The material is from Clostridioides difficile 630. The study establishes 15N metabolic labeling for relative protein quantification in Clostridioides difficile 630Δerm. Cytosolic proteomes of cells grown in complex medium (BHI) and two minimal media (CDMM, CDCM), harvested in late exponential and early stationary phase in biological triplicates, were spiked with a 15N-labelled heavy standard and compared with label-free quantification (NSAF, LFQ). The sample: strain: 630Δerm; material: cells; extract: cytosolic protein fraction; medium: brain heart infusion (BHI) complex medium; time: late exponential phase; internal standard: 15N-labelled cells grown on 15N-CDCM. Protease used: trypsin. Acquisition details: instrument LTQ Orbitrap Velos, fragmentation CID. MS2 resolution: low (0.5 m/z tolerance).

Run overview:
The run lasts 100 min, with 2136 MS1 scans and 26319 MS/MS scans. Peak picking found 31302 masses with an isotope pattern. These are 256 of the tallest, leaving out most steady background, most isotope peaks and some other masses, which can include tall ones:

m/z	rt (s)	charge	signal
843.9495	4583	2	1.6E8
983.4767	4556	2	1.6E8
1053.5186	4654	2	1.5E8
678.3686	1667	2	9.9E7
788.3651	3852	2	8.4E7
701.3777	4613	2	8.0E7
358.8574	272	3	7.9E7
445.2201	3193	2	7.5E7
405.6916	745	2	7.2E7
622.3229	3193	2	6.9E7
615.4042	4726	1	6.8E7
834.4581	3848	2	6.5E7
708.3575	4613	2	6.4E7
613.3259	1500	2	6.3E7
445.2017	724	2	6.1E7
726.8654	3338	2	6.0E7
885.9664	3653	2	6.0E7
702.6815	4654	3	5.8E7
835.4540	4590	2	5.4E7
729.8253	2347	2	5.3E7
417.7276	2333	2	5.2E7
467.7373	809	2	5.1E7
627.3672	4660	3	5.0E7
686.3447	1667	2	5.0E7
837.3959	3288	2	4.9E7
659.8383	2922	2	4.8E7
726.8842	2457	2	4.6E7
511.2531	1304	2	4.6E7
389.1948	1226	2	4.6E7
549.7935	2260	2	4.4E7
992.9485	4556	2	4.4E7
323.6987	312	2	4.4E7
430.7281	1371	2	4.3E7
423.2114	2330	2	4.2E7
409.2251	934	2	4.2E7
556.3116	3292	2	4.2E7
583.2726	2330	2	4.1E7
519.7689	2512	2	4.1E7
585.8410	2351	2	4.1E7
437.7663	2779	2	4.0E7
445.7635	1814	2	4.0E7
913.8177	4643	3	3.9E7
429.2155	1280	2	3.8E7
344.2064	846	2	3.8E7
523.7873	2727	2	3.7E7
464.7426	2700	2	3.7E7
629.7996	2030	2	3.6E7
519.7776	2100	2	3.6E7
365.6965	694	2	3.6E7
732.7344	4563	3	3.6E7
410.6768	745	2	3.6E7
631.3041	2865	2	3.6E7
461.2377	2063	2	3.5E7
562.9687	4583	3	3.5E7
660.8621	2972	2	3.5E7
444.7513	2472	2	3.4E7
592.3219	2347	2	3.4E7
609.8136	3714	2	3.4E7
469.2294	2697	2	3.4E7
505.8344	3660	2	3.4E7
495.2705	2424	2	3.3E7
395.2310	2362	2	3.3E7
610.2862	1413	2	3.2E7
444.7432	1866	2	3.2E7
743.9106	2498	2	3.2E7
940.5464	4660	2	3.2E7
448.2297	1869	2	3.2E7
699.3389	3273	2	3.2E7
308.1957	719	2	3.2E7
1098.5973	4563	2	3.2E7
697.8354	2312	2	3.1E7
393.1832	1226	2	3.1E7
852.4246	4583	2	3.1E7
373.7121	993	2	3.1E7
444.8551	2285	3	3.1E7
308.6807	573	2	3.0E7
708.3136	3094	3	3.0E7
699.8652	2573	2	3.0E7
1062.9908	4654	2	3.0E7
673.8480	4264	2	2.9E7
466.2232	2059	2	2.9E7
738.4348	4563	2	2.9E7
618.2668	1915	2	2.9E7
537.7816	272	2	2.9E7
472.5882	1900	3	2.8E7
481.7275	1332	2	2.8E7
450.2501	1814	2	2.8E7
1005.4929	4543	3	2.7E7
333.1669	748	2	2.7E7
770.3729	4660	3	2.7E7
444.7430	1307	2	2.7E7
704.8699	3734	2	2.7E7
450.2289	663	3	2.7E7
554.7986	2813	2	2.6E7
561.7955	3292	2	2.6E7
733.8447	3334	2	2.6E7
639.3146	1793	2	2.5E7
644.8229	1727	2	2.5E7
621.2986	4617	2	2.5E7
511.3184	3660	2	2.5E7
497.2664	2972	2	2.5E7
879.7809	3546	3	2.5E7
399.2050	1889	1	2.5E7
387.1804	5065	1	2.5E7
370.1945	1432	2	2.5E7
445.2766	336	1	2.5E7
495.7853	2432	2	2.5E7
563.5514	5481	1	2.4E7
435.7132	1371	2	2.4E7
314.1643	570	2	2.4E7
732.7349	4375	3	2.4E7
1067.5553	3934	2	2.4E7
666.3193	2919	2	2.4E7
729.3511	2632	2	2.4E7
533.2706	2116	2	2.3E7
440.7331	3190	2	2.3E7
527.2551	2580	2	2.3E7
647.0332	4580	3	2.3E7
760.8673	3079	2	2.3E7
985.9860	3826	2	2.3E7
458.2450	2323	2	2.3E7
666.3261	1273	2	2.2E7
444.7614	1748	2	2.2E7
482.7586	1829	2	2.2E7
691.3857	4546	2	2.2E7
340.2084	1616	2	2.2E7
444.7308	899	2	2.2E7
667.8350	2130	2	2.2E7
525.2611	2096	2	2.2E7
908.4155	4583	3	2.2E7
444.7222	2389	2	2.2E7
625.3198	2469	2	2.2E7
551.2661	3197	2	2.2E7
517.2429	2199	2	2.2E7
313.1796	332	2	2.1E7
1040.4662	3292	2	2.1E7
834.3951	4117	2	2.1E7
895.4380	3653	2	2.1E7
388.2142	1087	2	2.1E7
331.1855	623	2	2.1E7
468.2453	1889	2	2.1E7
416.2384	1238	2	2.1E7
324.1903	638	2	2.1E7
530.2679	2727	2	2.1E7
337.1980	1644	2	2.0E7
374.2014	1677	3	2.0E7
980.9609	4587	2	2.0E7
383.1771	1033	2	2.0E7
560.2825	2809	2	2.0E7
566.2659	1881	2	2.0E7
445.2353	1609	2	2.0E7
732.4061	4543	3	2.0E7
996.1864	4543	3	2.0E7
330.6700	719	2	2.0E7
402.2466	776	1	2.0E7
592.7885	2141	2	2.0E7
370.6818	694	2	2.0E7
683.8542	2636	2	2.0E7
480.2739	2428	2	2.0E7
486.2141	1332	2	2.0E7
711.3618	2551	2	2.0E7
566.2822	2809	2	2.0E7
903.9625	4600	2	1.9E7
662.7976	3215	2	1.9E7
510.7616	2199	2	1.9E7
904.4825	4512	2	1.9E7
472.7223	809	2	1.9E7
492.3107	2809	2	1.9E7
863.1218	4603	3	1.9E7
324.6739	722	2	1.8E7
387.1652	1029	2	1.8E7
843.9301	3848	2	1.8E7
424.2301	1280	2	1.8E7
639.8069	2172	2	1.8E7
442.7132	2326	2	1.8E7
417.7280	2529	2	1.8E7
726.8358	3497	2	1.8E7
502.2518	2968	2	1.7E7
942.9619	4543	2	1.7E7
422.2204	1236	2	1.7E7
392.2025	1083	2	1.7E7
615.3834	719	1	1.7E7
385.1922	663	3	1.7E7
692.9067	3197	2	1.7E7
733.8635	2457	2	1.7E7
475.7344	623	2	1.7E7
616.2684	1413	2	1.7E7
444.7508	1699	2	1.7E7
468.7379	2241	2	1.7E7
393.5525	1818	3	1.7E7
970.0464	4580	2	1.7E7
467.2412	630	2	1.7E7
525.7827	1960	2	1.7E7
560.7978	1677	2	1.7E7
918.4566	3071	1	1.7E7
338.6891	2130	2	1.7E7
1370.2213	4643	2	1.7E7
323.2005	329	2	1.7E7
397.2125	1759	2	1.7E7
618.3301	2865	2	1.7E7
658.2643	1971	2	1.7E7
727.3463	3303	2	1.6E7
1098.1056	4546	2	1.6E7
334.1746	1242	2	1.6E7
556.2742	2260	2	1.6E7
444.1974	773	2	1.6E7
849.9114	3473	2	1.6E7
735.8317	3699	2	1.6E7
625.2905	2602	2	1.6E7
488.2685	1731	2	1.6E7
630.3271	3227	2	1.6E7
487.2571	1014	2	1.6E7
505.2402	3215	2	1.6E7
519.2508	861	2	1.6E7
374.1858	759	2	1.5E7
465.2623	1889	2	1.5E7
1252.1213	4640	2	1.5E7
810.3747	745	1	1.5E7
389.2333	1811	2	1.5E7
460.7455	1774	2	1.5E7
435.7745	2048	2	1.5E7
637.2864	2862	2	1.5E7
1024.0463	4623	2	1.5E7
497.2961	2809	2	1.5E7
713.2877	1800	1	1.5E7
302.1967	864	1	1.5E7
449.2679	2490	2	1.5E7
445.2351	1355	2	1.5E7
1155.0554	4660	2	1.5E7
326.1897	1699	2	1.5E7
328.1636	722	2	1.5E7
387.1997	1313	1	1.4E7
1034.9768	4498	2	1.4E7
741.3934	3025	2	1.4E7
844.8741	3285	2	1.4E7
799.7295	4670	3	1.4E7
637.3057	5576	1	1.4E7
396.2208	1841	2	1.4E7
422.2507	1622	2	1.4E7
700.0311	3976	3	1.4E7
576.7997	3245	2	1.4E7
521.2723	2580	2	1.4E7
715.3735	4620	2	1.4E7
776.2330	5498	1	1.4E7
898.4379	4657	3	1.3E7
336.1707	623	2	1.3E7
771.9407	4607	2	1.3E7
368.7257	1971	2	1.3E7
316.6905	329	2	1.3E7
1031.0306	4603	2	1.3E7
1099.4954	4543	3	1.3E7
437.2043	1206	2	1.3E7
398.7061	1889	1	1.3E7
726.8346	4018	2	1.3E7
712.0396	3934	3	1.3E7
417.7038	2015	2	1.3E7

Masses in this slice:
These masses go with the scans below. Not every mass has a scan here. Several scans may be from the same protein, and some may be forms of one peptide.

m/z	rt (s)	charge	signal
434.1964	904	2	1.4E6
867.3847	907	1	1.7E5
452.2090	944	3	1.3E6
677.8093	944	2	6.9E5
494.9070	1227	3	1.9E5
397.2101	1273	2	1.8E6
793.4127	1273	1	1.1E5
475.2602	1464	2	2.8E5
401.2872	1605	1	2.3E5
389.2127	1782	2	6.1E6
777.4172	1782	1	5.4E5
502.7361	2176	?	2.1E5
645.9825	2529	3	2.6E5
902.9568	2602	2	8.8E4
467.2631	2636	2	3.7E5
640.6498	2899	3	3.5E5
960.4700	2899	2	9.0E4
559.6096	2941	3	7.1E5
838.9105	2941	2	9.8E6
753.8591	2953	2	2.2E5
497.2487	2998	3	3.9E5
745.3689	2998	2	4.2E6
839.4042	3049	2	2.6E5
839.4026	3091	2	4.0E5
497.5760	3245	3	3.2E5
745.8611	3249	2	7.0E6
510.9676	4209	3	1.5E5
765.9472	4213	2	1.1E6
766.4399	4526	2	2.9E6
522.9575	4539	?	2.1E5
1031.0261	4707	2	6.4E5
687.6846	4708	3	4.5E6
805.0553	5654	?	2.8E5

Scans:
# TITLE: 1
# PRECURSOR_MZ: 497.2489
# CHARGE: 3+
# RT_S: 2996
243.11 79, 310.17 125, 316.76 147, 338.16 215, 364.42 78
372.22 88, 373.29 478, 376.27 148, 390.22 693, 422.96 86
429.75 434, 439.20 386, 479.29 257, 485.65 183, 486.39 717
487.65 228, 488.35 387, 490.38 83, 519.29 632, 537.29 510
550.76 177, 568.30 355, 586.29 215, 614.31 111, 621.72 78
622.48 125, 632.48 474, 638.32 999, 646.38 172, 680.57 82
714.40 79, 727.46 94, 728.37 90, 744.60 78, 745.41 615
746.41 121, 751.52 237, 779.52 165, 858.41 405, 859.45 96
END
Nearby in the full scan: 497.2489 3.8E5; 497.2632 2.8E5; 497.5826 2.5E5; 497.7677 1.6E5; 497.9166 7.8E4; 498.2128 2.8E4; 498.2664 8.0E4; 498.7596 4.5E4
Assignments: 243.11 is b2-H2O, 316.76 is y5²⁺, 372.22 is y3-H2O, 373.29 is y6²⁺ or b7²⁺, 390.22 is y3, 422.96 is y7²⁺, 429.75 is b8²⁺, 486.39 is b9²⁺, 519.29 is y4, 550.76 is b10²⁺, 614.31 is y5-H2O, 632.48 is y5, 646.38 is b6, 745.41 is y6, 746.41 is y6+i, 858.41 is b8, 859.45 is b8+i
Leading candidate: MENGDVVLLENTR
Confidence in the match: probable, 90%
Close rivals: -
From: Phosphoglycerate kinase (pgk, Q181T8)

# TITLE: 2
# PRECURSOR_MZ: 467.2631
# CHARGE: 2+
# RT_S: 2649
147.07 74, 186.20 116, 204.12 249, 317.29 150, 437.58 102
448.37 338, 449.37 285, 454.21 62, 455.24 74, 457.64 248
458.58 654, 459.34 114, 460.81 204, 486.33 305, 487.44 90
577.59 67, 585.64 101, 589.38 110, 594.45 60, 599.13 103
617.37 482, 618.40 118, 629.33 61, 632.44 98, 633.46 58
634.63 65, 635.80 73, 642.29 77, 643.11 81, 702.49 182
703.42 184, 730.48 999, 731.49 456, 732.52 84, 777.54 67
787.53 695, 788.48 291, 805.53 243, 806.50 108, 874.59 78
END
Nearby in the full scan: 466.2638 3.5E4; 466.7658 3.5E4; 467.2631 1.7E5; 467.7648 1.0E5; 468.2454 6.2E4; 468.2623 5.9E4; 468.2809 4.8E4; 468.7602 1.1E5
Assignments: 147.07 is y1, 186.20 is y2-H2O, 204.12 is y2, 317.29 is y3, 448.37 is y4, 458.58 is precursor-H2O²⁺, 486.33 is b4, 487.44 is b4+i, 589.38 is a5, 617.37 is b5, 618.40 is b5+i, 702.49 is a6, 730.48 is b6, 731.49 is b6+i, 777.54 is y7, 787.53 is b7, 788.48 is b7+i
Leading candidate: RLSEMLGK
Confidence in the match: secure, 99%
Close rivals: -
From: Phosphoglycerate kinase (pgk, Q181T8)

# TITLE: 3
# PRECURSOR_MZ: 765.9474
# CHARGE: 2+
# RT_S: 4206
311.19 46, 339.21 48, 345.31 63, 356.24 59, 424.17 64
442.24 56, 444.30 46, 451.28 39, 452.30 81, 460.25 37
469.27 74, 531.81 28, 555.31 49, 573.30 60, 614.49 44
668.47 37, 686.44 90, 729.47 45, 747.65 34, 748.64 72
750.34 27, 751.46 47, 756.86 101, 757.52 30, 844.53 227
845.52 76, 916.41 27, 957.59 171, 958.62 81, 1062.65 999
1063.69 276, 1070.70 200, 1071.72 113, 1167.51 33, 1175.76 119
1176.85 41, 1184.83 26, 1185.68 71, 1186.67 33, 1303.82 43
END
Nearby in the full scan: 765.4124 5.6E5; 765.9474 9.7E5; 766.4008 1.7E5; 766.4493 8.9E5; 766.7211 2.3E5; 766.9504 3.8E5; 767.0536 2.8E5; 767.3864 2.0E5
Assignments: 339.21 is b4-NH3, 356.24 is b4, 451.28 is b5-H2O, 452.30 is b5-NH3, 460.25 is y4, 469.27 is b5, 531.81 is y9²⁺, 751.46 is y6, 756.86 is precursor-H2O²⁺, 1062.65 is y9, 1063.69 is y9+i, 1175.76 is y10, 1176.85 is y10+i, 1184.83 is b11, 1303.82 is y12
Leading candidate: LNGALPTIQYLISK
Confidence in the match: probable, 90%
Close rivals: -
From: Phosphoglycerate kinase (pgk, Q181T8)

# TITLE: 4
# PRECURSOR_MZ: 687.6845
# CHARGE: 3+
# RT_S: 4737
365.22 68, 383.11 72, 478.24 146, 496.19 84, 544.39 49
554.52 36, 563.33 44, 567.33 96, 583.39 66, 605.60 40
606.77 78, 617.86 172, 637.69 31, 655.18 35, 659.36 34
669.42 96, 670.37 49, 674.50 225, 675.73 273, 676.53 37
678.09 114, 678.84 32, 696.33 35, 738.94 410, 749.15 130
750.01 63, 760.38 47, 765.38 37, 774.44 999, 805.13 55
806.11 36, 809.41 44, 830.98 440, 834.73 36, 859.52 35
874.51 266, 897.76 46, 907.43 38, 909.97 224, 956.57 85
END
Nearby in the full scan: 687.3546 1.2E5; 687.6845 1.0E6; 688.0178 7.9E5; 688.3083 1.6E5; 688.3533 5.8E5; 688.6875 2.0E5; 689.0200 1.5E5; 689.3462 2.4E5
Assignments: 365.22 is y3-H2O, 496.19 is b5-H2O, 544.39 is y10²⁺, 567.33 is b6-H2O, 617.86 is y11²⁺, 674.50 is y12²⁺, 696.33 is b7-H2O, 738.94 is y13²⁺, 774.44 is y14²⁺, 809.41 is b8-H2O, 830.98 is y15²⁺, 874.51 is y8 or y16²⁺, 909.97 is y17²⁺, 956.57 is b9-H2O
Leading candidate: ELASLAEIFVNDAFGTAHR
Confidence in the match: secure, 99%
Close rivals: -
From: Phosphoglycerate kinase (pgk, Q181T8)

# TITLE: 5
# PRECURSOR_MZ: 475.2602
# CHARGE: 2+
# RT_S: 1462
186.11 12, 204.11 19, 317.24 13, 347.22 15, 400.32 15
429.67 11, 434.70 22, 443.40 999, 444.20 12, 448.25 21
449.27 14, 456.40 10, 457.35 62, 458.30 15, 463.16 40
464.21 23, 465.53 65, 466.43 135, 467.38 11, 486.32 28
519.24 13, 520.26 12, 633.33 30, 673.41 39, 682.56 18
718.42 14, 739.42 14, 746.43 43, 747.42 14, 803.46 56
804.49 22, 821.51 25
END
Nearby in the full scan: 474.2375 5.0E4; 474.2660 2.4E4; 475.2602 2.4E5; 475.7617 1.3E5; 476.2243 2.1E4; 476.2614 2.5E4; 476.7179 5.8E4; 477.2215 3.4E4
Against scan 2, the neutral mass is about 15.99 Da heavier. Recurring here: that scan's b4, y2 and y3. Moved by the same mass: scan 2's b5 to 633.33, b6 to 746.43, b7 to 803.46.
Assignments: 204.11 is y2, 317.24 is y3, 466.43 is precursor-H2O²⁺, 486.32 is b4, 633.33 is b5, 746.43 is b6, 747.42 is b6+i, 803.46 is b7, 804.49 is b7+i
Leading candidate: RLSEM[+15.9949]LGK
Confidence in the match: probable, 90%
Close rivals: -
From: Phosphoglycerate kinase (pgk, Q181T8)

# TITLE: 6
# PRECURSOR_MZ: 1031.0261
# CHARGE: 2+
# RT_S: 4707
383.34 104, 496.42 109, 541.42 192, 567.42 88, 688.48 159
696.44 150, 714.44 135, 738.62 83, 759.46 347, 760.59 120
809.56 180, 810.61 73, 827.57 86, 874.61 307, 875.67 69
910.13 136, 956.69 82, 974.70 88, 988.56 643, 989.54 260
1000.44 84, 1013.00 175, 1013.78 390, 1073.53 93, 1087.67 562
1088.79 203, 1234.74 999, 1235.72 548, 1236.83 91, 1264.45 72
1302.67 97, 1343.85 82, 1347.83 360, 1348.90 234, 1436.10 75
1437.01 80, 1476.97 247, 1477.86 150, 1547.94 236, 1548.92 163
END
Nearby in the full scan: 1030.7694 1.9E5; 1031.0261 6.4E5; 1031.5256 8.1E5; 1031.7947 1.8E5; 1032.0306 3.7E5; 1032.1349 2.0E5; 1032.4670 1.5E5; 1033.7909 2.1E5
Assignments: 383.34 is y3 or b4-H2O, 496.42 is b5-H2O, 541.42 is y5, 567.42 is b6-H2O, 688.48 is y6, 696.44 is b7-H2O, 714.44 is b7, 759.46 is y7, 760.59 is y7+i, 809.56 is b8-H2O, 810.61 is b8-H2O+i, 827.57 is b8, 874.61 is y8, 875.67 is y8+i, 910.13 is y17²⁺, 956.69 is b9-H2O, 974.70 is b9, 988.56 is y9, 989.54 is y9+i, 1087.67 is y10, 1088.79 is y10+i, 1234.74 is y11, 1235.72 is y11+i, 1302.67 is b12, 1347.83 is y12, 1348.90 is y12+i, 1476.97 is y13, 1477.86 is y13+i, 1547.94 is y14, 1548.92 is y14+i
Leading candidate: ELASLAEIFVNDAFGTAHR
Confidence in the match: secure, 99%
Close rivals: -
From: Phosphoglycerate kinase (pgk, Q181T8)

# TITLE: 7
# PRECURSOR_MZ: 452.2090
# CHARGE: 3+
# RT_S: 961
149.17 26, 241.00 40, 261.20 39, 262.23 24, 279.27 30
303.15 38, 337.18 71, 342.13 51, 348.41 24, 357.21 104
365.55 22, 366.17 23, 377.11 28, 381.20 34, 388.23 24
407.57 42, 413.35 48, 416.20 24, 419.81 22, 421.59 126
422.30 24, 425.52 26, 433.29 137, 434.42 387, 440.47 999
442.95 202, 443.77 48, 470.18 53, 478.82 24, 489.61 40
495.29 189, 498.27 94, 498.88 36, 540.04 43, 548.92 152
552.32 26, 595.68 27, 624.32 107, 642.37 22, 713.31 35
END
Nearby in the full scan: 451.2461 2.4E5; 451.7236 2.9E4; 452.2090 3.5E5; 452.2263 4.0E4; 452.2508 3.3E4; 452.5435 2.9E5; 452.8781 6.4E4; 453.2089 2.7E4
Assignments: 342.13 is b3-H2O, 357.21 is b6-H2O²⁺, 381.20 is y3, 421.59 is b7-H2O²⁺, 434.42 is y7²⁺, 495.29 is y4, 498.27 is y8²⁺, 548.92 is y9²⁺, 624.32 is y5
Leading candidate: EETKNEENFSK
Confidence in the match: secure, 99%
Close rivals: -
From: Phosphoglycerate kinase (pgk, Q181T8)

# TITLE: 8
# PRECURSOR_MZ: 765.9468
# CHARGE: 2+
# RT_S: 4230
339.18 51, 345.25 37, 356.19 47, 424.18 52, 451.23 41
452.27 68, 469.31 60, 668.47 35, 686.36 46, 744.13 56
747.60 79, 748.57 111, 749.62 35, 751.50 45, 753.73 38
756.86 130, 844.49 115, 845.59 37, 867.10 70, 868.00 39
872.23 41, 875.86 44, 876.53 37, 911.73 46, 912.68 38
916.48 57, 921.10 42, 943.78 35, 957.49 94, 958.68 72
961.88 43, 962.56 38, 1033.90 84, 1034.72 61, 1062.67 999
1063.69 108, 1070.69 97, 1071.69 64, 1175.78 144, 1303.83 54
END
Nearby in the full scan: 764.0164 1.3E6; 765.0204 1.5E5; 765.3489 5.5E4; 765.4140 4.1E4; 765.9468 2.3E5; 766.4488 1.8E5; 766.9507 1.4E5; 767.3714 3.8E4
The same precursor as scan 3 and at about the same time. Recurring here: that scan's b4, b5, y6, y9, y10 and y12.
Assignments: 339.18 is b4-NH3, 356.19 is b4, 451.23 is b5-H2O, 452.27 is b5-NH3, 469.31 is b5, 751.50 is y6, 756.86 is precursor-H2O²⁺, 1062.67 is y9, 1063.69 is y9+i, 1175.78 is y10, 1303.83 is y12
Leading candidate: LNGALPTIQYLISK
Confidence in the match: probable, 90%
Close rivals: -
From: Phosphoglycerate kinase (pgk, Q181T8)

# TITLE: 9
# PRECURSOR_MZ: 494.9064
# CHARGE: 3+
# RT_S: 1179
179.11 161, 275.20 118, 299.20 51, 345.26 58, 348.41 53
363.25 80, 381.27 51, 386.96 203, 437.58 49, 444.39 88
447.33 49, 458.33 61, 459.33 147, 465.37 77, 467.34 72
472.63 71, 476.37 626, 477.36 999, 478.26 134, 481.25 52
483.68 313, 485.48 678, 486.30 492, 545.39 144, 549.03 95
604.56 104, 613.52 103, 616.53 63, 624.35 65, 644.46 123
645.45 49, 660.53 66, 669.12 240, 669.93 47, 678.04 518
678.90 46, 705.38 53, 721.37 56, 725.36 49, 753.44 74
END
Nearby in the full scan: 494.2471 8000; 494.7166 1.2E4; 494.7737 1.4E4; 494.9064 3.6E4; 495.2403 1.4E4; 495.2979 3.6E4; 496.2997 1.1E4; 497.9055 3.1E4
Compared with scan 7, the neutral mass is about 128.09 Da heavier. Recurring here: scan 7's y3, y5 and y9²⁺.
Assignments: 363.25 is y3-H2O, 381.27 is y3, 549.03 is y9²⁺, 604.56 is y10-H2O²⁺, 613.52 is y10²⁺, 624.35 is y5, 669.12 is b11²⁺ or y11-H2O²⁺, 678.04 is y11²⁺, 753.44 is y6
Leading candidate: KEETKNEENFSK
Confidence in the match: favoured, 80%
Close rivals: -
From: Phosphoglycerate kinase (pgk, Q181T8), if the peptide is right

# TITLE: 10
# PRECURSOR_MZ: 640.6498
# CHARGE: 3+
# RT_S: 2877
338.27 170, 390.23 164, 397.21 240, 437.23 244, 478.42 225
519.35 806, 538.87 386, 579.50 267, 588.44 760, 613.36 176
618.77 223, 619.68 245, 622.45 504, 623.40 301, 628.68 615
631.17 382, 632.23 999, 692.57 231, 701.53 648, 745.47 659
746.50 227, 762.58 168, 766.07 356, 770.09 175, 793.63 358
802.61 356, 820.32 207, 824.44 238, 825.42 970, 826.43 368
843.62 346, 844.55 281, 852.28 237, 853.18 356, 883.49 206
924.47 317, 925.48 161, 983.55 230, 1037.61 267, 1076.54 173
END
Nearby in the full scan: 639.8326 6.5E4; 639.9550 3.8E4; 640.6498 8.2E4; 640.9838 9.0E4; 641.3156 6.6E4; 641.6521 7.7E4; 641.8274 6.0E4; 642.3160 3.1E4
Relative to scan 1, this peptide measures about 430.20 Da heavier. Recurring here: scan 1's y3, y4, y5 and y6. Shifted by that mass, divided by the ion's charge: scan 1's b6 to 1076.54 (b10 here), b9²⁺ to 701.53 (b13²⁺ here), b10²⁺ to 766.07 (b14²⁺ here).
Assignments: 390.23 is y3, 519.35 is y4, 538.87 is b10²⁺, 579.50 is b11-H2O²⁺, 588.44 is b11²⁺, 632.23 is y5, 692.57 is b13-H2O²⁺, 701.53 is b13²⁺, 745.47 is y6, 746.50 is y6+i, 766.07 is b14²⁺, 1076.54 is b10
Leading candidate: ATEKMEN[+0.9840]GDVVLLENTR
Confidence in the match: favoured, 75%
Close rivals: -
From: Phosphoglycerate kinase (pgk, Q181T8), if the peptide is right

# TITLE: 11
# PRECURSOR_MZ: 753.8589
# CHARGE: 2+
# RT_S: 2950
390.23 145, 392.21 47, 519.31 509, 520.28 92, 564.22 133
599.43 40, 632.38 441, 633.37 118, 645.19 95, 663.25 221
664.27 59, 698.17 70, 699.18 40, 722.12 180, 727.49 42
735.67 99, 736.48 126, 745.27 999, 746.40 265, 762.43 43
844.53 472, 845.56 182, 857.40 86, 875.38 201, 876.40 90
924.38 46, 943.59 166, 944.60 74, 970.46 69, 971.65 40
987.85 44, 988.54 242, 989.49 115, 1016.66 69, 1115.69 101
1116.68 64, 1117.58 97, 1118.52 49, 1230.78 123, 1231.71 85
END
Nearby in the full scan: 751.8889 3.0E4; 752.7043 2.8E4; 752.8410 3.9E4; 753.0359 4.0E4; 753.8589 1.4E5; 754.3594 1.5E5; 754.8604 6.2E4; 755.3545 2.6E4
Compared with scan 1, this peptide measures about 16.98 Da heavier. The peaks in common include that scan's y3, y4 and y5. Moved by the same mass: that scan's b6 to 663.25, b8 to 875.38.
Assignments: 390.23 is y3, 392.21 is b3, 519.31 is y4, 520.28 is y4+i, 564.22 is b5, 632.38 is y5, 633.37 is y5+i, 645.19 is b6-H2O, 663.25 is b6, 664.27 is b6+i, 727.49 is y6-H2O, 762.43 is b7, 844.53 is y7, 845.56 is y7+i, 857.40 is b8-H2O, 875.38 is b8, 876.40 is b8+i, 943.59 is y8, 944.60 is y8+i, 970.46 is b9-H2O, 971.65 is b9-H2O+i, 988.54 is b9, 989.49 is b9+i, 1115.69 is y10, 1116.68 is y10+i, 1117.58 is b10, 1118.52 is b10+i, 1230.78 is y11, 1231.71 is y11+i
Leading candidate: M[+15.9949]EN[+0.9840]GDVVLLENTR
Confidence in the match: secure, 98%
Close rivals: -
From: Phosphoglycerate kinase (pgk, Q181T8)

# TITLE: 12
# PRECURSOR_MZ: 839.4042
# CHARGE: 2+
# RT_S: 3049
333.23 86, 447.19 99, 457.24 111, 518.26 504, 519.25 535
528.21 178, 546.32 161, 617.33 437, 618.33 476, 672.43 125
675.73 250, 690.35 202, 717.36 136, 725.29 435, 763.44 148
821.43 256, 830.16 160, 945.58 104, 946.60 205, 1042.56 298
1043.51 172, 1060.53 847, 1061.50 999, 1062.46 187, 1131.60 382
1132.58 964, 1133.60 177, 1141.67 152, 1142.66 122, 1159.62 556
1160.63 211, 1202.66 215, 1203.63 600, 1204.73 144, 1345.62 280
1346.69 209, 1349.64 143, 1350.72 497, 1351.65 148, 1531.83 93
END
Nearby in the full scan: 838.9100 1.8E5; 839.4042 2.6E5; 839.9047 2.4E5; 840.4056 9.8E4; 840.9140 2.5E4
Assignments: 333.23 is y3, 457.24 is b4-H2O, 518.26 is a5, 519.25 is y5, 528.21 is b5-H2O, 546.32 is b5, 617.33 is b6, 618.33 is y6, 675.73 is y13²⁺, 717.36 is y7, 725.29 is y14²⁺, 946.60 is y9, 1042.56 is b10-H2O, 1060.53 is b10, 1061.50 is y10, 1062.46 is y10+i, 1132.58 is y11, 1133.60 is y11+i, 1141.67 is b11-H2O, 1142.66 is b11-H2O+i, 1159.62 is b11, 1160.63 is b11+i, 1203.63 is y12, 1204.73 is y12+i, 1345.62 is b13, 1346.69 is b13+i, 1350.72 is y13, 1351.65 is y13+i, 1531.83 is b15 or y15-NH3
Leading candidate: EVVFAADDNVVGEN[+0.9840]AK
Confidence in the match: probable, 95%
Close rivals: -
From: Phosphoglycerate kinase (pgk, Q181T8)

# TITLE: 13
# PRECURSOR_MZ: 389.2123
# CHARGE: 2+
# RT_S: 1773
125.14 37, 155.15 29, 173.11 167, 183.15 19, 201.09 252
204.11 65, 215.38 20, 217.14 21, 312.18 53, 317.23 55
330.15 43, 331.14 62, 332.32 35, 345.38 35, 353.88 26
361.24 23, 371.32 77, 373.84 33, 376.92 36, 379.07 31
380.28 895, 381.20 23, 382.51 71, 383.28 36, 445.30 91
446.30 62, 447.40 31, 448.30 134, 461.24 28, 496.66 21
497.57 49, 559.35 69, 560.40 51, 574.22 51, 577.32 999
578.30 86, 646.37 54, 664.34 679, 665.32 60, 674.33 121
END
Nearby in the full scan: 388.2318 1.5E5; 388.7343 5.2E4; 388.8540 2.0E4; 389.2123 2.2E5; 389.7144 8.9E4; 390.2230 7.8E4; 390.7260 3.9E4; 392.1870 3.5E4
Against scan 2, this peptide measures about 156.10 Da lighter. Recurring here: scan 2's y2, y3 and y4. Shifted by that mass: that scan's b4 to 330.15 (b3 here), b5 to 461.24 (b4 here), b6 to 574.22 (b5 here).
Assignments: 173.11 is a2, 183.15 is b2-H2O, 201.09 is b2, 204.11 is y2, 312.18 is b3-H2O, 317.23 is y3, 330.15 is b3, 380.28 is precursor-H2O²⁺, 448.30 is y4, 461.24 is b4, 559.35 is y5-H2O, 574.22 is b5, 577.32 is y5, 578.30 is y5+i, 646.37 is y6-H2O, 664.34 is y6, 665.32 is y6+i
Leading candidate: LSEMLGK
Confidence in the match: secure, 99%
Close rivals: -
From: Phosphoglycerate kinase (pgk, Q181T8)

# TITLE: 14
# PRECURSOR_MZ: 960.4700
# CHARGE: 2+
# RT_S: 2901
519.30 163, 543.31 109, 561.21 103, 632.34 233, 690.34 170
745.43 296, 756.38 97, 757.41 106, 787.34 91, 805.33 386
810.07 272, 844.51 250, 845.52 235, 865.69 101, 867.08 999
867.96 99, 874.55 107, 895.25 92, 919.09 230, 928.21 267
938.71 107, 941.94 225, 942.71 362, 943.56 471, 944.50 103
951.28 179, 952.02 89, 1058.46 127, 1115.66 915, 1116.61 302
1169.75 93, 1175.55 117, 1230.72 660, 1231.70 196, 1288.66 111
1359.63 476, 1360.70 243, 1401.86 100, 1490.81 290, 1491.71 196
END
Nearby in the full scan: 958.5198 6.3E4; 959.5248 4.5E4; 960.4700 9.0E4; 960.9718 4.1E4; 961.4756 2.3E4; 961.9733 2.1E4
Against scan 11, this peptide measures about 413.22 Da heavier. Recurring here: scan 11's y4, y5, y7, y8, y10 and y11. Moved by the same mass: scan 11's b3 to 805.33 (b7 here), b7 to 1175.55 (b11 here), b8 to 1288.66 (b12 here), b9 to 1401.86 (b13 here).
Assignments: 519.30 is y4, 543.31 is b5-H2O, 561.21 is b5, 632.34 is y5, 690.34 is b6, 745.43 is y6, 787.34 is b7-H2O, 805.33 is b7, 810.07 is y14²⁺, 844.51 is y7, 874.55 is y15²⁺, 943.56 is y8, 944.50 is y8+i, 1058.46 is b10-H2O or y9, 1115.66 is y10, 1116.61 is y10+i, 1175.55 is b11, 1230.72 is y11, 1231.70 is y11+i, 1288.66 is b12, 1359.63 is y12, 1360.70 is y12+i, 1401.86 is b13, 1490.81 is y13, 1491.71 is y13+i
Leading candidate: ATEKMEN[+0.9840]GDVVLLENTR
Confidence in the match: secure, 99%
Close rivals: -
From: Phosphoglycerate kinase (pgk, Q181T8)

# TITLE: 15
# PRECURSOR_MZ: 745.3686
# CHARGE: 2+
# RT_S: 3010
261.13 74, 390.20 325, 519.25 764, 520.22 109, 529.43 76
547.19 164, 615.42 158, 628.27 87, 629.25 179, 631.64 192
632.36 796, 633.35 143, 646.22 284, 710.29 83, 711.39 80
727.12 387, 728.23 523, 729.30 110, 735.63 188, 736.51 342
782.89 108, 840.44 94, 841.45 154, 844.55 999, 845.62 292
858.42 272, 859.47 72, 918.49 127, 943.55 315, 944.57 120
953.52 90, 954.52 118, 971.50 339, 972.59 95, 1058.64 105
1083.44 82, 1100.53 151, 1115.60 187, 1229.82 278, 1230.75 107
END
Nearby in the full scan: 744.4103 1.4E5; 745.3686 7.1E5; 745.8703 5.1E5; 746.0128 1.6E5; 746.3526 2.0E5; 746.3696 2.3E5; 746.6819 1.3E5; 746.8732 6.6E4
The same neutral mass as scan 1, in a different charge state and at about the same time. The peaks in common include scan 1's b6, b8, y3, y4 and y5.
Assignments: 261.13 is b2, 390.20 is y3, 519.25 is y4, 520.22 is y4+i, 547.19 is b5, 615.42 is y11²⁺, 628.27 is b6-H2O, 629.25 is b6-NH3, 632.36 is y5, 633.35 is y5+i, 646.22 is b6, 736.51 is precursor-H2O²⁺, 840.44 is b8-H2O, 841.45 is b8-NH3, 844.55 is y7, 845.62 is y7+i, 858.42 is b8, 859.47 is b8+i, 943.55 is y8, 944.57 is y8+i, 953.52 is b9-H2O, 954.52 is b9-NH3, 971.50 is b9, 972.59 is b9+i, 1058.64 is y9, 1083.44 is b10-NH3, 1100.53 is b10, 1115.60 is y10
Leading candidate: MENGDVVLLENTR
Confidence in the match: secure, 99%
Close rivals: -
From: Phosphoglycerate kinase (pgk, Q181T8)

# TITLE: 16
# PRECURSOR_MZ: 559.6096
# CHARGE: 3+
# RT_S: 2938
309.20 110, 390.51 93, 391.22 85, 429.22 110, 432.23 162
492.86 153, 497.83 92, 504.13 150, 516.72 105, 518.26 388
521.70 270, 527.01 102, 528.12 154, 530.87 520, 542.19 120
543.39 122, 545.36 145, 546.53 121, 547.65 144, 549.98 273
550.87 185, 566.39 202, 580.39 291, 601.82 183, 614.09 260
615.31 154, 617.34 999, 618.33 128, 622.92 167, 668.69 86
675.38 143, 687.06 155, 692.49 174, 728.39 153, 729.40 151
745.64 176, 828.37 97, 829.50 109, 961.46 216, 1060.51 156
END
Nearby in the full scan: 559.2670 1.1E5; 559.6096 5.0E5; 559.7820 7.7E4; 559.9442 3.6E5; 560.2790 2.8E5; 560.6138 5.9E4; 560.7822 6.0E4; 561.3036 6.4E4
Assignments: 309.20 is y6²⁺ or b6²⁺, 518.26 is y5, 530.87 is y10²⁺ or b10²⁺, 566.39 is y11²⁺, 580.39 is b11²⁺, 601.82 is y12²⁺, 617.34 is y6 or b6, 675.38 is y13²⁺, 961.46 is b9, 1060.51 is y10 or b10
Leading candidate: EVVFAADDNVVGENAK
Confidence in the match: probable, 90%
Close rivals: -
From: Phosphoglycerate kinase (pgk, Q181T8)

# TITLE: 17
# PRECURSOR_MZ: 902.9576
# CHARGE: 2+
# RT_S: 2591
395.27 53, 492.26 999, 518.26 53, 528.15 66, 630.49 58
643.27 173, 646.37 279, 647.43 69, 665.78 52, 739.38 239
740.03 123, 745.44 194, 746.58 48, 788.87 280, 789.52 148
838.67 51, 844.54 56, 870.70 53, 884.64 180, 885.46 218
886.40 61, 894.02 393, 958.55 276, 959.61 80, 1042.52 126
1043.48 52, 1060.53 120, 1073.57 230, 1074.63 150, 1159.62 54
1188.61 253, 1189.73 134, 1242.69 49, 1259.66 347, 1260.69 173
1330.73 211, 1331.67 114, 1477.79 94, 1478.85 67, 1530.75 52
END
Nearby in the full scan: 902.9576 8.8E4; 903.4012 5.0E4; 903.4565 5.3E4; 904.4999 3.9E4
Against scan 16, the neutral mass is about 128.09 Da heavier. Shifted by that mass, divided by the ion's charge: that scan's y5 to 646.37 (y6 here), y11²⁺ to 630.49 (y12²⁺ here), y12²⁺ to 665.78 (y13²⁺ here), y13²⁺ to 739.38 (y14²⁺ here).
Assignments: 518.26 is a5, 630.49 is y12²⁺, 646.37 is y6, 647.43 is y6+i, 665.78 is y13²⁺, 739.38 is y14²⁺, 745.44 is y7, 746.58 is y7+i, 788.87 is y15²⁺, 838.67 is y16²⁺, 844.54 is y8, 894.02 is precursor-H2O²⁺, 958.55 is y9, 959.61 is y9+i, 1042.52 is b10-H2O, 1060.53 is b10, 1073.57 is y10, 1074.63 is y10+i, 1159.62 is b11, 1188.61 is y11, 1189.73 is y11+i, 1242.69 is y12-NH3, 1259.66 is y12, 1260.69 is y12+i, 1330.73 is y13, 1331.67 is y13+i, 1477.79 is y14, 1478.85 is y14+i, 1530.75 is b15
Leading candidate: EVVFAADDNVVGENAKK
Confidence in the match: secure, 99%
Close rivals: -
From: Phosphoglycerate kinase (pgk, Q181T8)

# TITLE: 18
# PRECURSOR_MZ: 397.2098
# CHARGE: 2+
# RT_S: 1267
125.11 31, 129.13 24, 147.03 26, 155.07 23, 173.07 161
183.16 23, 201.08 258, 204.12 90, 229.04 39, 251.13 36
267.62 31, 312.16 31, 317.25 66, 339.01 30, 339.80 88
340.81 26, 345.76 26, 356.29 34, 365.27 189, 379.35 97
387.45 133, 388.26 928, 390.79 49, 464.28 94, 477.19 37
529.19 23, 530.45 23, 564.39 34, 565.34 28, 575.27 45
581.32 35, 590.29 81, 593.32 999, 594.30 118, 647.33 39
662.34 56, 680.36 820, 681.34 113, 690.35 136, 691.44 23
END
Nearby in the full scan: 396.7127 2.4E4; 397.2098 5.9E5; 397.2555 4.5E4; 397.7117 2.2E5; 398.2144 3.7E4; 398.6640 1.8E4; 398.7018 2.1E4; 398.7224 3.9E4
Against scan 13, the neutral mass is about 15.99 Da heavier. Shared peaks include scan 13's b2, y2 and y3. Moved by the same mass: that scan's b4 to 477.19, b5 to 590.29, y4 to 464.28, y5 to 593.32, y6 to 680.36.
Assignments: 129.13 is y1-H2O, 147.03 is y1, 173.07 is a2, 183.16 is b2-H2O, 201.08 is b2, 204.12 is y2, 312.16 is b3-H2O, 317.25 is y3, 388.26 is precursor-H2O²⁺, 464.28 is y4, 477.19 is b4, 575.27 is y5-H2O, 590.29 is b5, 593.32 is y5, 594.30 is y5+i, 647.33 is b6, 662.34 is y6-H2O, 680.36 is y6, 681.34 is y6+i
Leading candidate: LSEM[+15.9949]LGK
Confidence in the match: secure, 99%
Close rivals: -
From: Phosphoglycerate kinase (pgk, Q181T8)

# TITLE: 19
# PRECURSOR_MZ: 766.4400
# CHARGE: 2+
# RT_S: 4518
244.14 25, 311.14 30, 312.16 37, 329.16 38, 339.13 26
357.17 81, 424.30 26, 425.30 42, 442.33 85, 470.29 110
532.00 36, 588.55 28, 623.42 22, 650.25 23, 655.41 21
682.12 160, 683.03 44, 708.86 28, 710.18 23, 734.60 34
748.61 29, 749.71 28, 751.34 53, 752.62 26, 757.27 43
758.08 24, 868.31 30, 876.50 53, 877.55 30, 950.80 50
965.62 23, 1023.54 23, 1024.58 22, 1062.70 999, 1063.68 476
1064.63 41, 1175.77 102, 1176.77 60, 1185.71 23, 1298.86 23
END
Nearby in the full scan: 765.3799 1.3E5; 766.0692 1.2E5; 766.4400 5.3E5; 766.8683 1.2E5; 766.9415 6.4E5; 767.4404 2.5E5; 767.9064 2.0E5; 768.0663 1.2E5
Compared with scan 3, the neutral mass is about 0.99 Da heavier. Shared peaks include scan 3's y6, y9, y9²⁺ and y10.
Assignments: 339.13 is b4-H2O, 357.17 is b4, 442.33 is a5 or y4-H2O, 470.29 is b5, 532.00 is y9²⁺, 588.55 is y10²⁺, 623.42 is y5, 751.34 is y6, 965.62 is y8, 1062.70 is y9, 1063.68 is y9+i, 1175.77 is y10, 1176.77 is y10+i, 1185.71 is b11, 1298.86 is b12
Leading candidate: LN[+0.9840]GALPTIQYLISK
Confidence in the match: probable, 95%
Close rivals: -
From: Phosphoglycerate kinase (pgk, Q181T8)

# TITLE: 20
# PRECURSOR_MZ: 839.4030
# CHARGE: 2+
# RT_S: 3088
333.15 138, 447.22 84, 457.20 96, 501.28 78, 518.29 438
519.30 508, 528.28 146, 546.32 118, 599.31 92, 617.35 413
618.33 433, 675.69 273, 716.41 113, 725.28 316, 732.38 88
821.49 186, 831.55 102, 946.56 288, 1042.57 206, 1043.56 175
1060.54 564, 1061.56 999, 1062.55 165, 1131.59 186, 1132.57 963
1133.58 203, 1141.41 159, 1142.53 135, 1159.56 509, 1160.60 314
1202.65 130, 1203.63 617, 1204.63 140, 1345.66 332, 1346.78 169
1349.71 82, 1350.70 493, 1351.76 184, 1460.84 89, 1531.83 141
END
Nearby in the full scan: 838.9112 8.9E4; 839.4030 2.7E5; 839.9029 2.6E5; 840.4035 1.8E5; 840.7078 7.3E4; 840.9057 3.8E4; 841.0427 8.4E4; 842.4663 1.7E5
The same precursor as scan 12. Shared peaks include that scan's y5, y6, y9, y10, y11, y12, y13 and y14²⁺.
Assignments: 333.15 is y3, 447.22 is a4, 457.20 is b4-H2O, 501.28 is y5-H2O, 518.29 is a5, 519.30 is y5, 528.28 is b5-H2O, 546.32 is b5, 599.31 is b6-H2O, 617.35 is b6, 618.33 is y6, 716.41 is y14-H2O²⁺, 725.28 is y14²⁺, 732.38 is b7, 831.55 is y8, 946.56 is y9, 1042.57 is b10-H2O, 1060.54 is b10, 1061.56 is y10, 1062.55 is y10+i, 1131.59 is a11, 1132.57 is y11, 1133.58 is y11+i, 1159.56 is b11, 1160.60 is b11+i, 1203.63 is y12, 1204.63 is y12+i, 1345.66 is b13, 1346.78 is b13+i, 1350.70 is y13, 1351.76 is y13+i, 1460.84 is b14, 1531.83 is b15
Leading candidate: EVVFAADDNVVGEN[+0.9840]AK
Confidence in the match: secure, 98%
Close rivals: -
From: Phosphoglycerate kinase (pgk, Q181T8)

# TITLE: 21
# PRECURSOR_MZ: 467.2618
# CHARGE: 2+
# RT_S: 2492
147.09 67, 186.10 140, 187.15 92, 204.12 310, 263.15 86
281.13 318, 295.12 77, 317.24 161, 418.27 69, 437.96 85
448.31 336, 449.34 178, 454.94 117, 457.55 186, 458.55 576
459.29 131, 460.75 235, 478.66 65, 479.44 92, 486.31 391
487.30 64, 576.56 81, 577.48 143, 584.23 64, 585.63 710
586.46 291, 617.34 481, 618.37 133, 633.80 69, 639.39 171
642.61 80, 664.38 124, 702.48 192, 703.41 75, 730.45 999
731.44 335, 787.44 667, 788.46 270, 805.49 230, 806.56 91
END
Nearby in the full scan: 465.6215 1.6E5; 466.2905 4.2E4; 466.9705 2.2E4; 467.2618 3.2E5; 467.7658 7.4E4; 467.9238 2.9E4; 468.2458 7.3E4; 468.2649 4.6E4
The same precursor as scan 2, but 3 min earlier. Recurring here: scan 2's b4, b5, b6, b7, y1, y2, y3 and y4.
Assignments: 147.09 is y1, 186.10 is y2-H2O, 204.12 is y2, 317.24 is y3, 448.31 is y4, 458.55 is precursor-H2O²⁺, 486.31 is b4, 487.30 is b4+i, 577.48 is y5, 617.34 is b5, 618.37 is b5+i, 664.38 is y6, 702.48 is a6, 730.45 is b6, 731.44 is b6+i, 787.44 is b7, 788.46 is b7+i
Leading candidate: RLSEMLGK
Confidence in the match: secure, 99%
Close rivals: -
From: Phosphoglycerate kinase (pgk, Q181T8)

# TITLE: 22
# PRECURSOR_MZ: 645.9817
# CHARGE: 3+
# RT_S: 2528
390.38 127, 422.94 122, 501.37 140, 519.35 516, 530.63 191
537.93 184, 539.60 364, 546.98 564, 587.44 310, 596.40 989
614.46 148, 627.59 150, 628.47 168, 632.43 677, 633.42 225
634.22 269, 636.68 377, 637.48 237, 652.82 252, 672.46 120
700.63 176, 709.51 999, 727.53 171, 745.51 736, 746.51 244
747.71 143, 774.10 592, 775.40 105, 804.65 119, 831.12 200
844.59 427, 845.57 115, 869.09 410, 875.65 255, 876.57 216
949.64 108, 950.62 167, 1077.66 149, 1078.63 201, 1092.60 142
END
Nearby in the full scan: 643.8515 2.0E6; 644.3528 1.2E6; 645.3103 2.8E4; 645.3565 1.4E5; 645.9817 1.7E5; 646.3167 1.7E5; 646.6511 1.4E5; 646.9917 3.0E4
Compared with scan 14, the neutral mass is about 16.00 Da heavier. Recurring here: that scan's y4, y5, y6 and y7.
Assignments: 390.38 is y3, 422.94 is y7²⁺, 501.37 is y4-H2O, 519.35 is y4, 537.93 is b10-H2O²⁺, 546.98 is b10²⁺, 587.44 is b11-H2O²⁺, 596.40 is b11²⁺, 614.46 is y5-H2O, 632.43 is y5, 633.42 is y5+i, 652.82 is b12²⁺, 700.63 is b13-H2O²⁺, 709.51 is b13²⁺, 727.53 is y6-H2O, 745.51 is y6, 746.51 is y6+i, 774.10 is b14²⁺, 831.12 is b15²⁺, 844.59 is y7, 845.57 is y7+i, 1092.60 is b10
Leading candidate: ATEKM[+15.9949]EN[+0.9840]GDVVLLENTR
Confidence in the match: favoured, 80%
Close rivals: -
From: Phosphoglycerate kinase (pgk, Q181T8), if the peptide is right

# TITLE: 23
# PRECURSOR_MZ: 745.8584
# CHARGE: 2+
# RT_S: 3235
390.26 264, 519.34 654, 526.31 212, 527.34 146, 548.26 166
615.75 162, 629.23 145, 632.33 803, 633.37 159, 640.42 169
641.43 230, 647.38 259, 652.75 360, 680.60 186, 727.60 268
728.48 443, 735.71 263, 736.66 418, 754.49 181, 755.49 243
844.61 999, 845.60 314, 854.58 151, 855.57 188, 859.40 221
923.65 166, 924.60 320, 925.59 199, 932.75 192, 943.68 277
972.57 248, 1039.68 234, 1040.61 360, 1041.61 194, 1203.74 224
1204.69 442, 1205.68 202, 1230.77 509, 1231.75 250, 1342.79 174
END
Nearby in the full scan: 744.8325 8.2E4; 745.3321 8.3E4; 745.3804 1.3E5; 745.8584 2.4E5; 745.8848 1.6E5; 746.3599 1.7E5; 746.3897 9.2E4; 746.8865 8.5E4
Relative to scan 1, the neutral mass is about 0.98 Da heavier. Shared peaks include that scan's y3, y4 and y5.
Assignments: 390.26 is y3, 519.34 is y4, 548.26 is b5, 629.23 is b6-H2O, 632.33 is y5, 633.37 is y5+i, 647.38 is b6, 680.60 is y12²⁺, 728.48 is y6-NH3 or b7-H2O, 736.66 is precursor-H2O²⁺, 844.61 is y7, 845.60 is y7+i, 859.40 is b8, 943.68 is y8, 972.57 is b9, 1230.77 is y11, 1231.75 is y11+i, 1342.79 is y12-NH3
Leading candidate: MEN[+0.9840]GDVVLLENTR
Confidence in the match: probable, 95%
Close rivals: -
From: Phosphoglycerate kinase (pgk, Q181T8)

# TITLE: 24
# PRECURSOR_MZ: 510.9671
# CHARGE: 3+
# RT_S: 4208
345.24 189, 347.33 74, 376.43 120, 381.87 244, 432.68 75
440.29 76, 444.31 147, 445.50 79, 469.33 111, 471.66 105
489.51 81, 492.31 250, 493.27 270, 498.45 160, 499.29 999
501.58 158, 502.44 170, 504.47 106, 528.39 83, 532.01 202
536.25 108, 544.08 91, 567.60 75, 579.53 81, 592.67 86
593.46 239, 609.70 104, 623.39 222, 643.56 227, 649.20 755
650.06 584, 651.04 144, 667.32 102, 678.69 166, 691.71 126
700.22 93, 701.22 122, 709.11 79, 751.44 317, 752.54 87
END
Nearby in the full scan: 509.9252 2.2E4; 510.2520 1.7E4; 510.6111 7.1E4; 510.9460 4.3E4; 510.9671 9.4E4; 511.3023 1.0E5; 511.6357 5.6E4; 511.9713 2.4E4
The same neutral mass as scan 3, at another charge and at about the same time. The peaks in common include that scan's b5, y6 and y9²⁺.
Assignments: 347.33 is y3, 376.43 is y6²⁺, 432.68 is y7²⁺, 469.33 is b5, 532.01 is y9²⁺, 536.25 is b10²⁺, 623.39 is y5, 649.20 is b12²⁺, 667.32 is b7, 751.44 is y6, 752.54 is y6+i
Leading candidate: LNGALPTIQYLISK
Confidence in the match: probable, 90%
Close rivals: -
From: Phosphoglycerate kinase (pgk, Q181T8)

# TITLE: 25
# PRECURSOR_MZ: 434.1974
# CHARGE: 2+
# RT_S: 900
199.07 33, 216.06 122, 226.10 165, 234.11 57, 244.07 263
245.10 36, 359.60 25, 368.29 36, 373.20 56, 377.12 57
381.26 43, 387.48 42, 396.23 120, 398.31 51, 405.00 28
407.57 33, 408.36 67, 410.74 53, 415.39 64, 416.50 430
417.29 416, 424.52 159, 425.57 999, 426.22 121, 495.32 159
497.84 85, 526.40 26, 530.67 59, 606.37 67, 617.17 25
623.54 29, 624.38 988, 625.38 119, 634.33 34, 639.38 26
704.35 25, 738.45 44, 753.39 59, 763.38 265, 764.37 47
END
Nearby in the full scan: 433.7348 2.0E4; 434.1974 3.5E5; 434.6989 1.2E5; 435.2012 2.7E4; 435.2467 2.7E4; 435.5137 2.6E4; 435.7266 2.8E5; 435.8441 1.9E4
Relative to scan 7, this peptide measures about 487.22 Da lighter. The peaks in common include scan 7's y3, y4 and y5.
Assignments: 216.06 is a2, 226.10 is b2-H2O, 234.11 is y2, 244.07 is b2, 373.20 is b3, 381.26 is y3, 425.57 is precursor-H2O²⁺, 495.32 is y4, 617.17 is b5-NH3, 624.38 is y5, 625.38 is y5+i, 634.33 is b5, 704.35 is b6-NH3, 753.39 is y6
Leading candidate: NEENFSK
Confidence in the match: secure, 99%
Close rivals: -
From: Phosphoglycerate kinase (pgk, Q181T8)

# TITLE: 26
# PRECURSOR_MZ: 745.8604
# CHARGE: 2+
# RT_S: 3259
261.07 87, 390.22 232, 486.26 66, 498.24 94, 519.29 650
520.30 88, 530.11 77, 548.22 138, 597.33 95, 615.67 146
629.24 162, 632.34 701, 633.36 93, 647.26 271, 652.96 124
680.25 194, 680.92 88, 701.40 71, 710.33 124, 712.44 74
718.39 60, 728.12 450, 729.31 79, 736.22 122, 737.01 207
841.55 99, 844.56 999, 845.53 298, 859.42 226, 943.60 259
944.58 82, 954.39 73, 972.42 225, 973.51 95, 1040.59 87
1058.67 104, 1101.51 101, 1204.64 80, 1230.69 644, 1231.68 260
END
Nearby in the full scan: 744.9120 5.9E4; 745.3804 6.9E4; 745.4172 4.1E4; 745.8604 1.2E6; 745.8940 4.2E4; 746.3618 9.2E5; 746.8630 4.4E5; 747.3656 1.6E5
Same precursor as scan 23 and at about the same time. Recurring here: that scan's b8, b9, y3, y4, y5, y7, y8 and y11.
Assignments: 261.07 is b2, 390.22 is y3, 519.29 is y4, 520.30 is y4+i, 530.11 is b5-H2O, 548.22 is b5, 629.24 is b6-H2O, 632.34 is y5, 633.36 is y5+i, 647.26 is b6, 718.39 is a7, 737.01 is precursor-H2O²⁺, 844.56 is y7, 845.53 is y7+i, 859.42 is b8, 943.60 is y8, 944.58 is y8+i, 954.39 is b9-H2O, 972.42 is b9, 973.51 is b9+i, 1040.59 is y9-H2O, 1058.67 is y9, 1101.51 is b10, 1230.69 is y11, 1231.68 is y11+i
Leading candidate: MEN[+0.9840]GDVVLLENTR
Confidence in the match: secure, 98%
Close rivals: -
From: Phosphoglycerate kinase (pgk, Q181T8)

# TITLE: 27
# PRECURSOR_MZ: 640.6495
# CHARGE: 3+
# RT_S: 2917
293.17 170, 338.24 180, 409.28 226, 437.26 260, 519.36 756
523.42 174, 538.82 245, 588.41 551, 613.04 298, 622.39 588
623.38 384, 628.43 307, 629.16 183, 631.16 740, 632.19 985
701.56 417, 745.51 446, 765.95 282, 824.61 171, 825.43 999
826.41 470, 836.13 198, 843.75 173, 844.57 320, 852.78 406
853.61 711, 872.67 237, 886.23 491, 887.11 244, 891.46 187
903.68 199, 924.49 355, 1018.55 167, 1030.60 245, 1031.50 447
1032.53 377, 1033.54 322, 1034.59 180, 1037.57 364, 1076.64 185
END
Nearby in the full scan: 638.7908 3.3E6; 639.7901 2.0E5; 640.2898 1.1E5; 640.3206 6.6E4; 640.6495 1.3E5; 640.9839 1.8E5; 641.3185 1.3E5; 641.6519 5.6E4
The same neutral mass as scan 14, in a different charge state and at about the same time. Recurring here: scan 14's y4, y5, y6 and y7.
Assignments: 519.36 is y4, 538.82 is b10²⁺, 588.41 is b11²⁺, 632.19 is y5, 701.56 is b13²⁺, 745.51 is y6, 765.95 is b14²⁺, 844.57 is y7, 1076.64 is b10
Leading candidate: ATEKMEN[+0.9840]GDVVLLENTR
Confidence in the match: favoured, 75%
Close rivals: -
From: Phosphoglycerate kinase (pgk, Q181T8), if the peptide is right

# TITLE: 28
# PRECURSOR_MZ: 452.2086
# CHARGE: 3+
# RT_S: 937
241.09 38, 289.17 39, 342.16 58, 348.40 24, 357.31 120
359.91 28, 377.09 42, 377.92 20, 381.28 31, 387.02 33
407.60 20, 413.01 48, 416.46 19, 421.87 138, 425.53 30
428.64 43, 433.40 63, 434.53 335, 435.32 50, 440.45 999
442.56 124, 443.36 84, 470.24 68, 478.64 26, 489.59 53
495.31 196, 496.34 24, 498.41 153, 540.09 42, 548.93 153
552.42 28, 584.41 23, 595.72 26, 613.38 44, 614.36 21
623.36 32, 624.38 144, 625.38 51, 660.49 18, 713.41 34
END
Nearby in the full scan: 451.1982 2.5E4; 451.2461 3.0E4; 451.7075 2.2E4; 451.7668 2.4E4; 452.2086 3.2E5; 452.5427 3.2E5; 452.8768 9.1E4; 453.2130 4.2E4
Same precursor as scan 7 and at about the same time. Recurring here: that scan's y3, y4, y5, y7²⁺, y8²⁺ and y9²⁺.
Assignments: 241.09 is b2-H2O, 342.16 is b3-H2O, 357.31 is b6-H2O²⁺, 381.28 is y3, 421.87 is b7-H2O²⁺, 434.53 is y7²⁺, 470.24 is b4-H2O, 495.31 is y4, 496.34 is y4+i, 498.41 is y8²⁺, 548.93 is y9²⁺, 613.38 is y10²⁺, 624.38 is y5, 625.38 is y5+i
Leading candidate: EETKNEENFSK
Confidence in the match: secure, 99%
Close rivals: -
From: Phosphoglycerate kinase (pgk, Q181T8)

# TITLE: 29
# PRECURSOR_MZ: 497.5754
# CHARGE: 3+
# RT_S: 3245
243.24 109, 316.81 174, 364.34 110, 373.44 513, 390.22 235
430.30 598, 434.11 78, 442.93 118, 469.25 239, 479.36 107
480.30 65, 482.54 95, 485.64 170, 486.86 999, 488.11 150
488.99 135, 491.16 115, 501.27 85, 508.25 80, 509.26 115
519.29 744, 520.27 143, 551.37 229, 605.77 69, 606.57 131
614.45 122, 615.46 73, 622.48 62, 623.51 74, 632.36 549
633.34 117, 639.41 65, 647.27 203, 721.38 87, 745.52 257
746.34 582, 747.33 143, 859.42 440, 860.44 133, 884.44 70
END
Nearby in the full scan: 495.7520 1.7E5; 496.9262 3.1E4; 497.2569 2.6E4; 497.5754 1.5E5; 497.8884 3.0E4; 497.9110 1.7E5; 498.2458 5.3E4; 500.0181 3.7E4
The same neutral mass as scan 26, in a different charge state and at about the same time. Recurring here: that scan's b6, b8, y3, y4 and y5.
Assignments: 316.81 is y5²⁺, 364.34 is y6-H2O²⁺, 373.44 is y6²⁺, 390.22 is y3, 430.30 is b8²⁺, 486.86 is b9²⁺, 501.27 is y4-H2O, 519.29 is y4, 520.27 is y4+i, 551.37 is b10²⁺, 614.45 is y5-H2O, 632.36 is y5, 633.34 is y5+i, 647.27 is b6, 745.52 is y6, 746.34 is b7, 747.33 is b7+i, 859.42 is b8, 860.44 is b8+i
Leading candidate: MEN[+0.9840]GDVVLLENTR
Confidence in the match: probable, 85%
Close rivals: -
From: Phosphoglycerate kinase (pgk, Q181T8)

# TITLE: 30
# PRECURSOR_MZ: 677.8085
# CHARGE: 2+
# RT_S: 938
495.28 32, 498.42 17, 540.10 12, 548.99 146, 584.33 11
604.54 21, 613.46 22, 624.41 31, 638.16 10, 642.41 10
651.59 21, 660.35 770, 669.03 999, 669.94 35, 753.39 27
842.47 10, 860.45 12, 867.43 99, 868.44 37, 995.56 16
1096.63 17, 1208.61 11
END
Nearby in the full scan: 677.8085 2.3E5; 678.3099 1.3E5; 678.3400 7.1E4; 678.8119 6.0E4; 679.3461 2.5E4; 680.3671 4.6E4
Same neutral mass as scan 28, in a different charge state and at about the same time. The peaks in common include scan 28's y4, y5, y9²⁺ and y10²⁺.
Assignments: 495.28 is y4, 548.99 is y9²⁺, 584.33 is b5-H2O, 604.54 is y10-H2O²⁺, 613.46 is y10²⁺, 624.41 is y5, 669.03 is precursor-H2O²⁺, 753.39 is y6, 842.47 is b7-H2O, 860.45 is b7, 867.43 is y7, 868.44 is y7+i
Leading candidate: EETKNEENFSK
Confidence in the match: secure, 99%
Close rivals: -
From: Phosphoglycerate kinase (pgk, Q181T8)

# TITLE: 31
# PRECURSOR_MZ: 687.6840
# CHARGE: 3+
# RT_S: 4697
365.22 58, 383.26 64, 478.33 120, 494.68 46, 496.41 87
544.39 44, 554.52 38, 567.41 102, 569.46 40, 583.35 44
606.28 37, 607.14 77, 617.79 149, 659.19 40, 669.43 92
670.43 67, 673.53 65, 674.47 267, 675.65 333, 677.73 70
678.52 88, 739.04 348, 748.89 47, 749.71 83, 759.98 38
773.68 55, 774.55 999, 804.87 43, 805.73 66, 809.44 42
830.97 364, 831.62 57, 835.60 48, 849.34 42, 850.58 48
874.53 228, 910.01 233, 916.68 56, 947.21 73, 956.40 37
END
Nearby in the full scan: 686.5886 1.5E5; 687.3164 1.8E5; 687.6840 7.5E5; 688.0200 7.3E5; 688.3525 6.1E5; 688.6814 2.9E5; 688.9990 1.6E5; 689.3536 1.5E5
Same precursor as scan 4. Shared peaks include that scan's y10²⁺, y11²⁺, y12²⁺, y13²⁺, y14²⁺, y15²⁺ and y17²⁺.
Assignments: 365.22 is y3-H2O, 494.68 is y9²⁺, 496.41 is b5-H2O, 544.39 is y10²⁺, 567.41 is b6-H2O, 617.79 is y11²⁺, 674.47 is y12²⁺, 678.52 is b13-H2O²⁺, 739.04 is y13²⁺, 774.55 is y14²⁺, 809.44 is b8-H2O, 830.97 is y15²⁺, 874.53 is y8 or y16²⁺, 910.01 is y17²⁺
Leading candidate: ELASLAEIFVNDAFGTAHR
Confidence in the match: secure, 99%
Close rivals: -
From: Phosphoglycerate kinase (pgk, Q181T8)

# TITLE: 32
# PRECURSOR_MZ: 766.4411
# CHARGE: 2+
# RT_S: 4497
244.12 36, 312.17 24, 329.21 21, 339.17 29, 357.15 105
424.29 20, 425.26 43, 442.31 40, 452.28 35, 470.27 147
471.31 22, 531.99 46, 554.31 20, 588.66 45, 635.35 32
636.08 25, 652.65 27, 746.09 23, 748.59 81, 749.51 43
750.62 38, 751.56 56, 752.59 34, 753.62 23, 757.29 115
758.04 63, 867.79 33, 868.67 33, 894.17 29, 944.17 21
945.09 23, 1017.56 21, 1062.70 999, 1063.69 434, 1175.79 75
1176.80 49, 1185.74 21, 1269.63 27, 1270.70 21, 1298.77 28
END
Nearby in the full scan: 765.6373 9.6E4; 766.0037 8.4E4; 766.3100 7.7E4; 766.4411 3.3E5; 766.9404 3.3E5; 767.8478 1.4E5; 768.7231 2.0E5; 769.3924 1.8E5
Same precursor as scan 19 and at about the same time. Recurring here: that scan's b4, b5, b11, b12, y6, y9, y9²⁺ and y10.
Assignments: 339.17 is b4-H2O, 357.15 is b4, 452.28 is b5-H2O, 470.27 is b5, 471.31 is b5+i, 531.99 is y9²⁺, 652.65 is y12²⁺, 751.56 is y6, 752.59 is y6+i, 757.29 is precursor-H2O²⁺, 1062.70 is y9, 1063.69 is y9+i, 1175.79 is y10, 1176.80 is y10+i, 1185.74 is b11, 1298.77 is b12
Leading candidate: LN[+0.9840]GALPTIQYLISK
Confidence in the match: probable, 85%
Close rivals: -
From: Phosphoglycerate kinase (pgk, Q181T8)

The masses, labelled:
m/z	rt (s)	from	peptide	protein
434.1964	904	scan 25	NEENFSK	pgk
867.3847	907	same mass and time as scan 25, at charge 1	NEENFSK	pgk
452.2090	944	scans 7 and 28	EETKNEENFSK	pgk
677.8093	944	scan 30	EETKNEENFSK	pgk
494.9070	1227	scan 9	KEETKNEENFSK (uncertain)	pgk, if the peptide is right
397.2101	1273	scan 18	LSEM[+15.9949]LGK	pgk
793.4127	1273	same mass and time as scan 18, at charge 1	LSEM[+15.9949]LGK	pgk
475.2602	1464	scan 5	RLSEM[+15.9949]LGK	pgk
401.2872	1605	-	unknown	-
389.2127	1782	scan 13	LSEMLGK	pgk
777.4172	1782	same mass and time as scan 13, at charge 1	LSEMLGK	pgk
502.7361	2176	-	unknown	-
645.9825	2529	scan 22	ATEKM[+15.9949]EN[+0.9840]GDVVLLENTR (uncertain)	pgk, if the peptide is right
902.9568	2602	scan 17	EVVFAADDNVVGENAKK	pgk
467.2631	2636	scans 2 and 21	RLSEMLGK	pgk
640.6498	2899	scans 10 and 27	ATEKMEN[+0.9840]GDVVLLENTR (uncertain)	pgk, if the peptide is right
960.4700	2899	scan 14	ATEKMEN[+0.9840]GDVVLLENTR	pgk
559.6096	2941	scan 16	EVVFAADDNVVGENAK	pgk
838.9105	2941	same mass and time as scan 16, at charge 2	EVVFAADDNVVGENAK	pgk
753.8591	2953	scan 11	M[+15.9949]EN[+0.9840]GDVVLLENTR	pgk
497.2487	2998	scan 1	MENGDVVLLENTR	pgk
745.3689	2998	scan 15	MENGDVVLLENTR	pgk
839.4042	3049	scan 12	EVVFAADDNVVGEN[+0.9840]AK	pgk
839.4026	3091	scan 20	EVVFAADDNVVGEN[+0.9840]AK	pgk
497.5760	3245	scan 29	MEN[+0.9840]GDVVLLENTR	pgk
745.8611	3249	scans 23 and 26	MEN[+0.9840]GDVVLLENTR	pgk
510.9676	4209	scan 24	LNGALPTIQYLISK	pgk
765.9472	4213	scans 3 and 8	LNGALPTIQYLISK	pgk
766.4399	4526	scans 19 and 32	LN[+0.9840]GALPTIQYLISK	pgk
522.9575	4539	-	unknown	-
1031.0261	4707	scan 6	ELASLAEIFVNDAFGTAHR	pgk
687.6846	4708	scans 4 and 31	ELASLAEIFVNDAFGTAHR	pgk
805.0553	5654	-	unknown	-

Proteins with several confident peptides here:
- Scans 1, 2, 3, 4, 5, 6, 7, 8, 11, 12, 13, 14, 15, 16, 17, 18, 19, 20, 21, 23, 24, 25, 26, 28, 29, 30, 31 and 32: 10 peptides of Phosphoglycerate kinase (pgk, Q181T8). These scans cover residues 40-53, 82-123 and 127-156 of its 400 residues. Scans 9, 10, 22 and 27 may belong here too.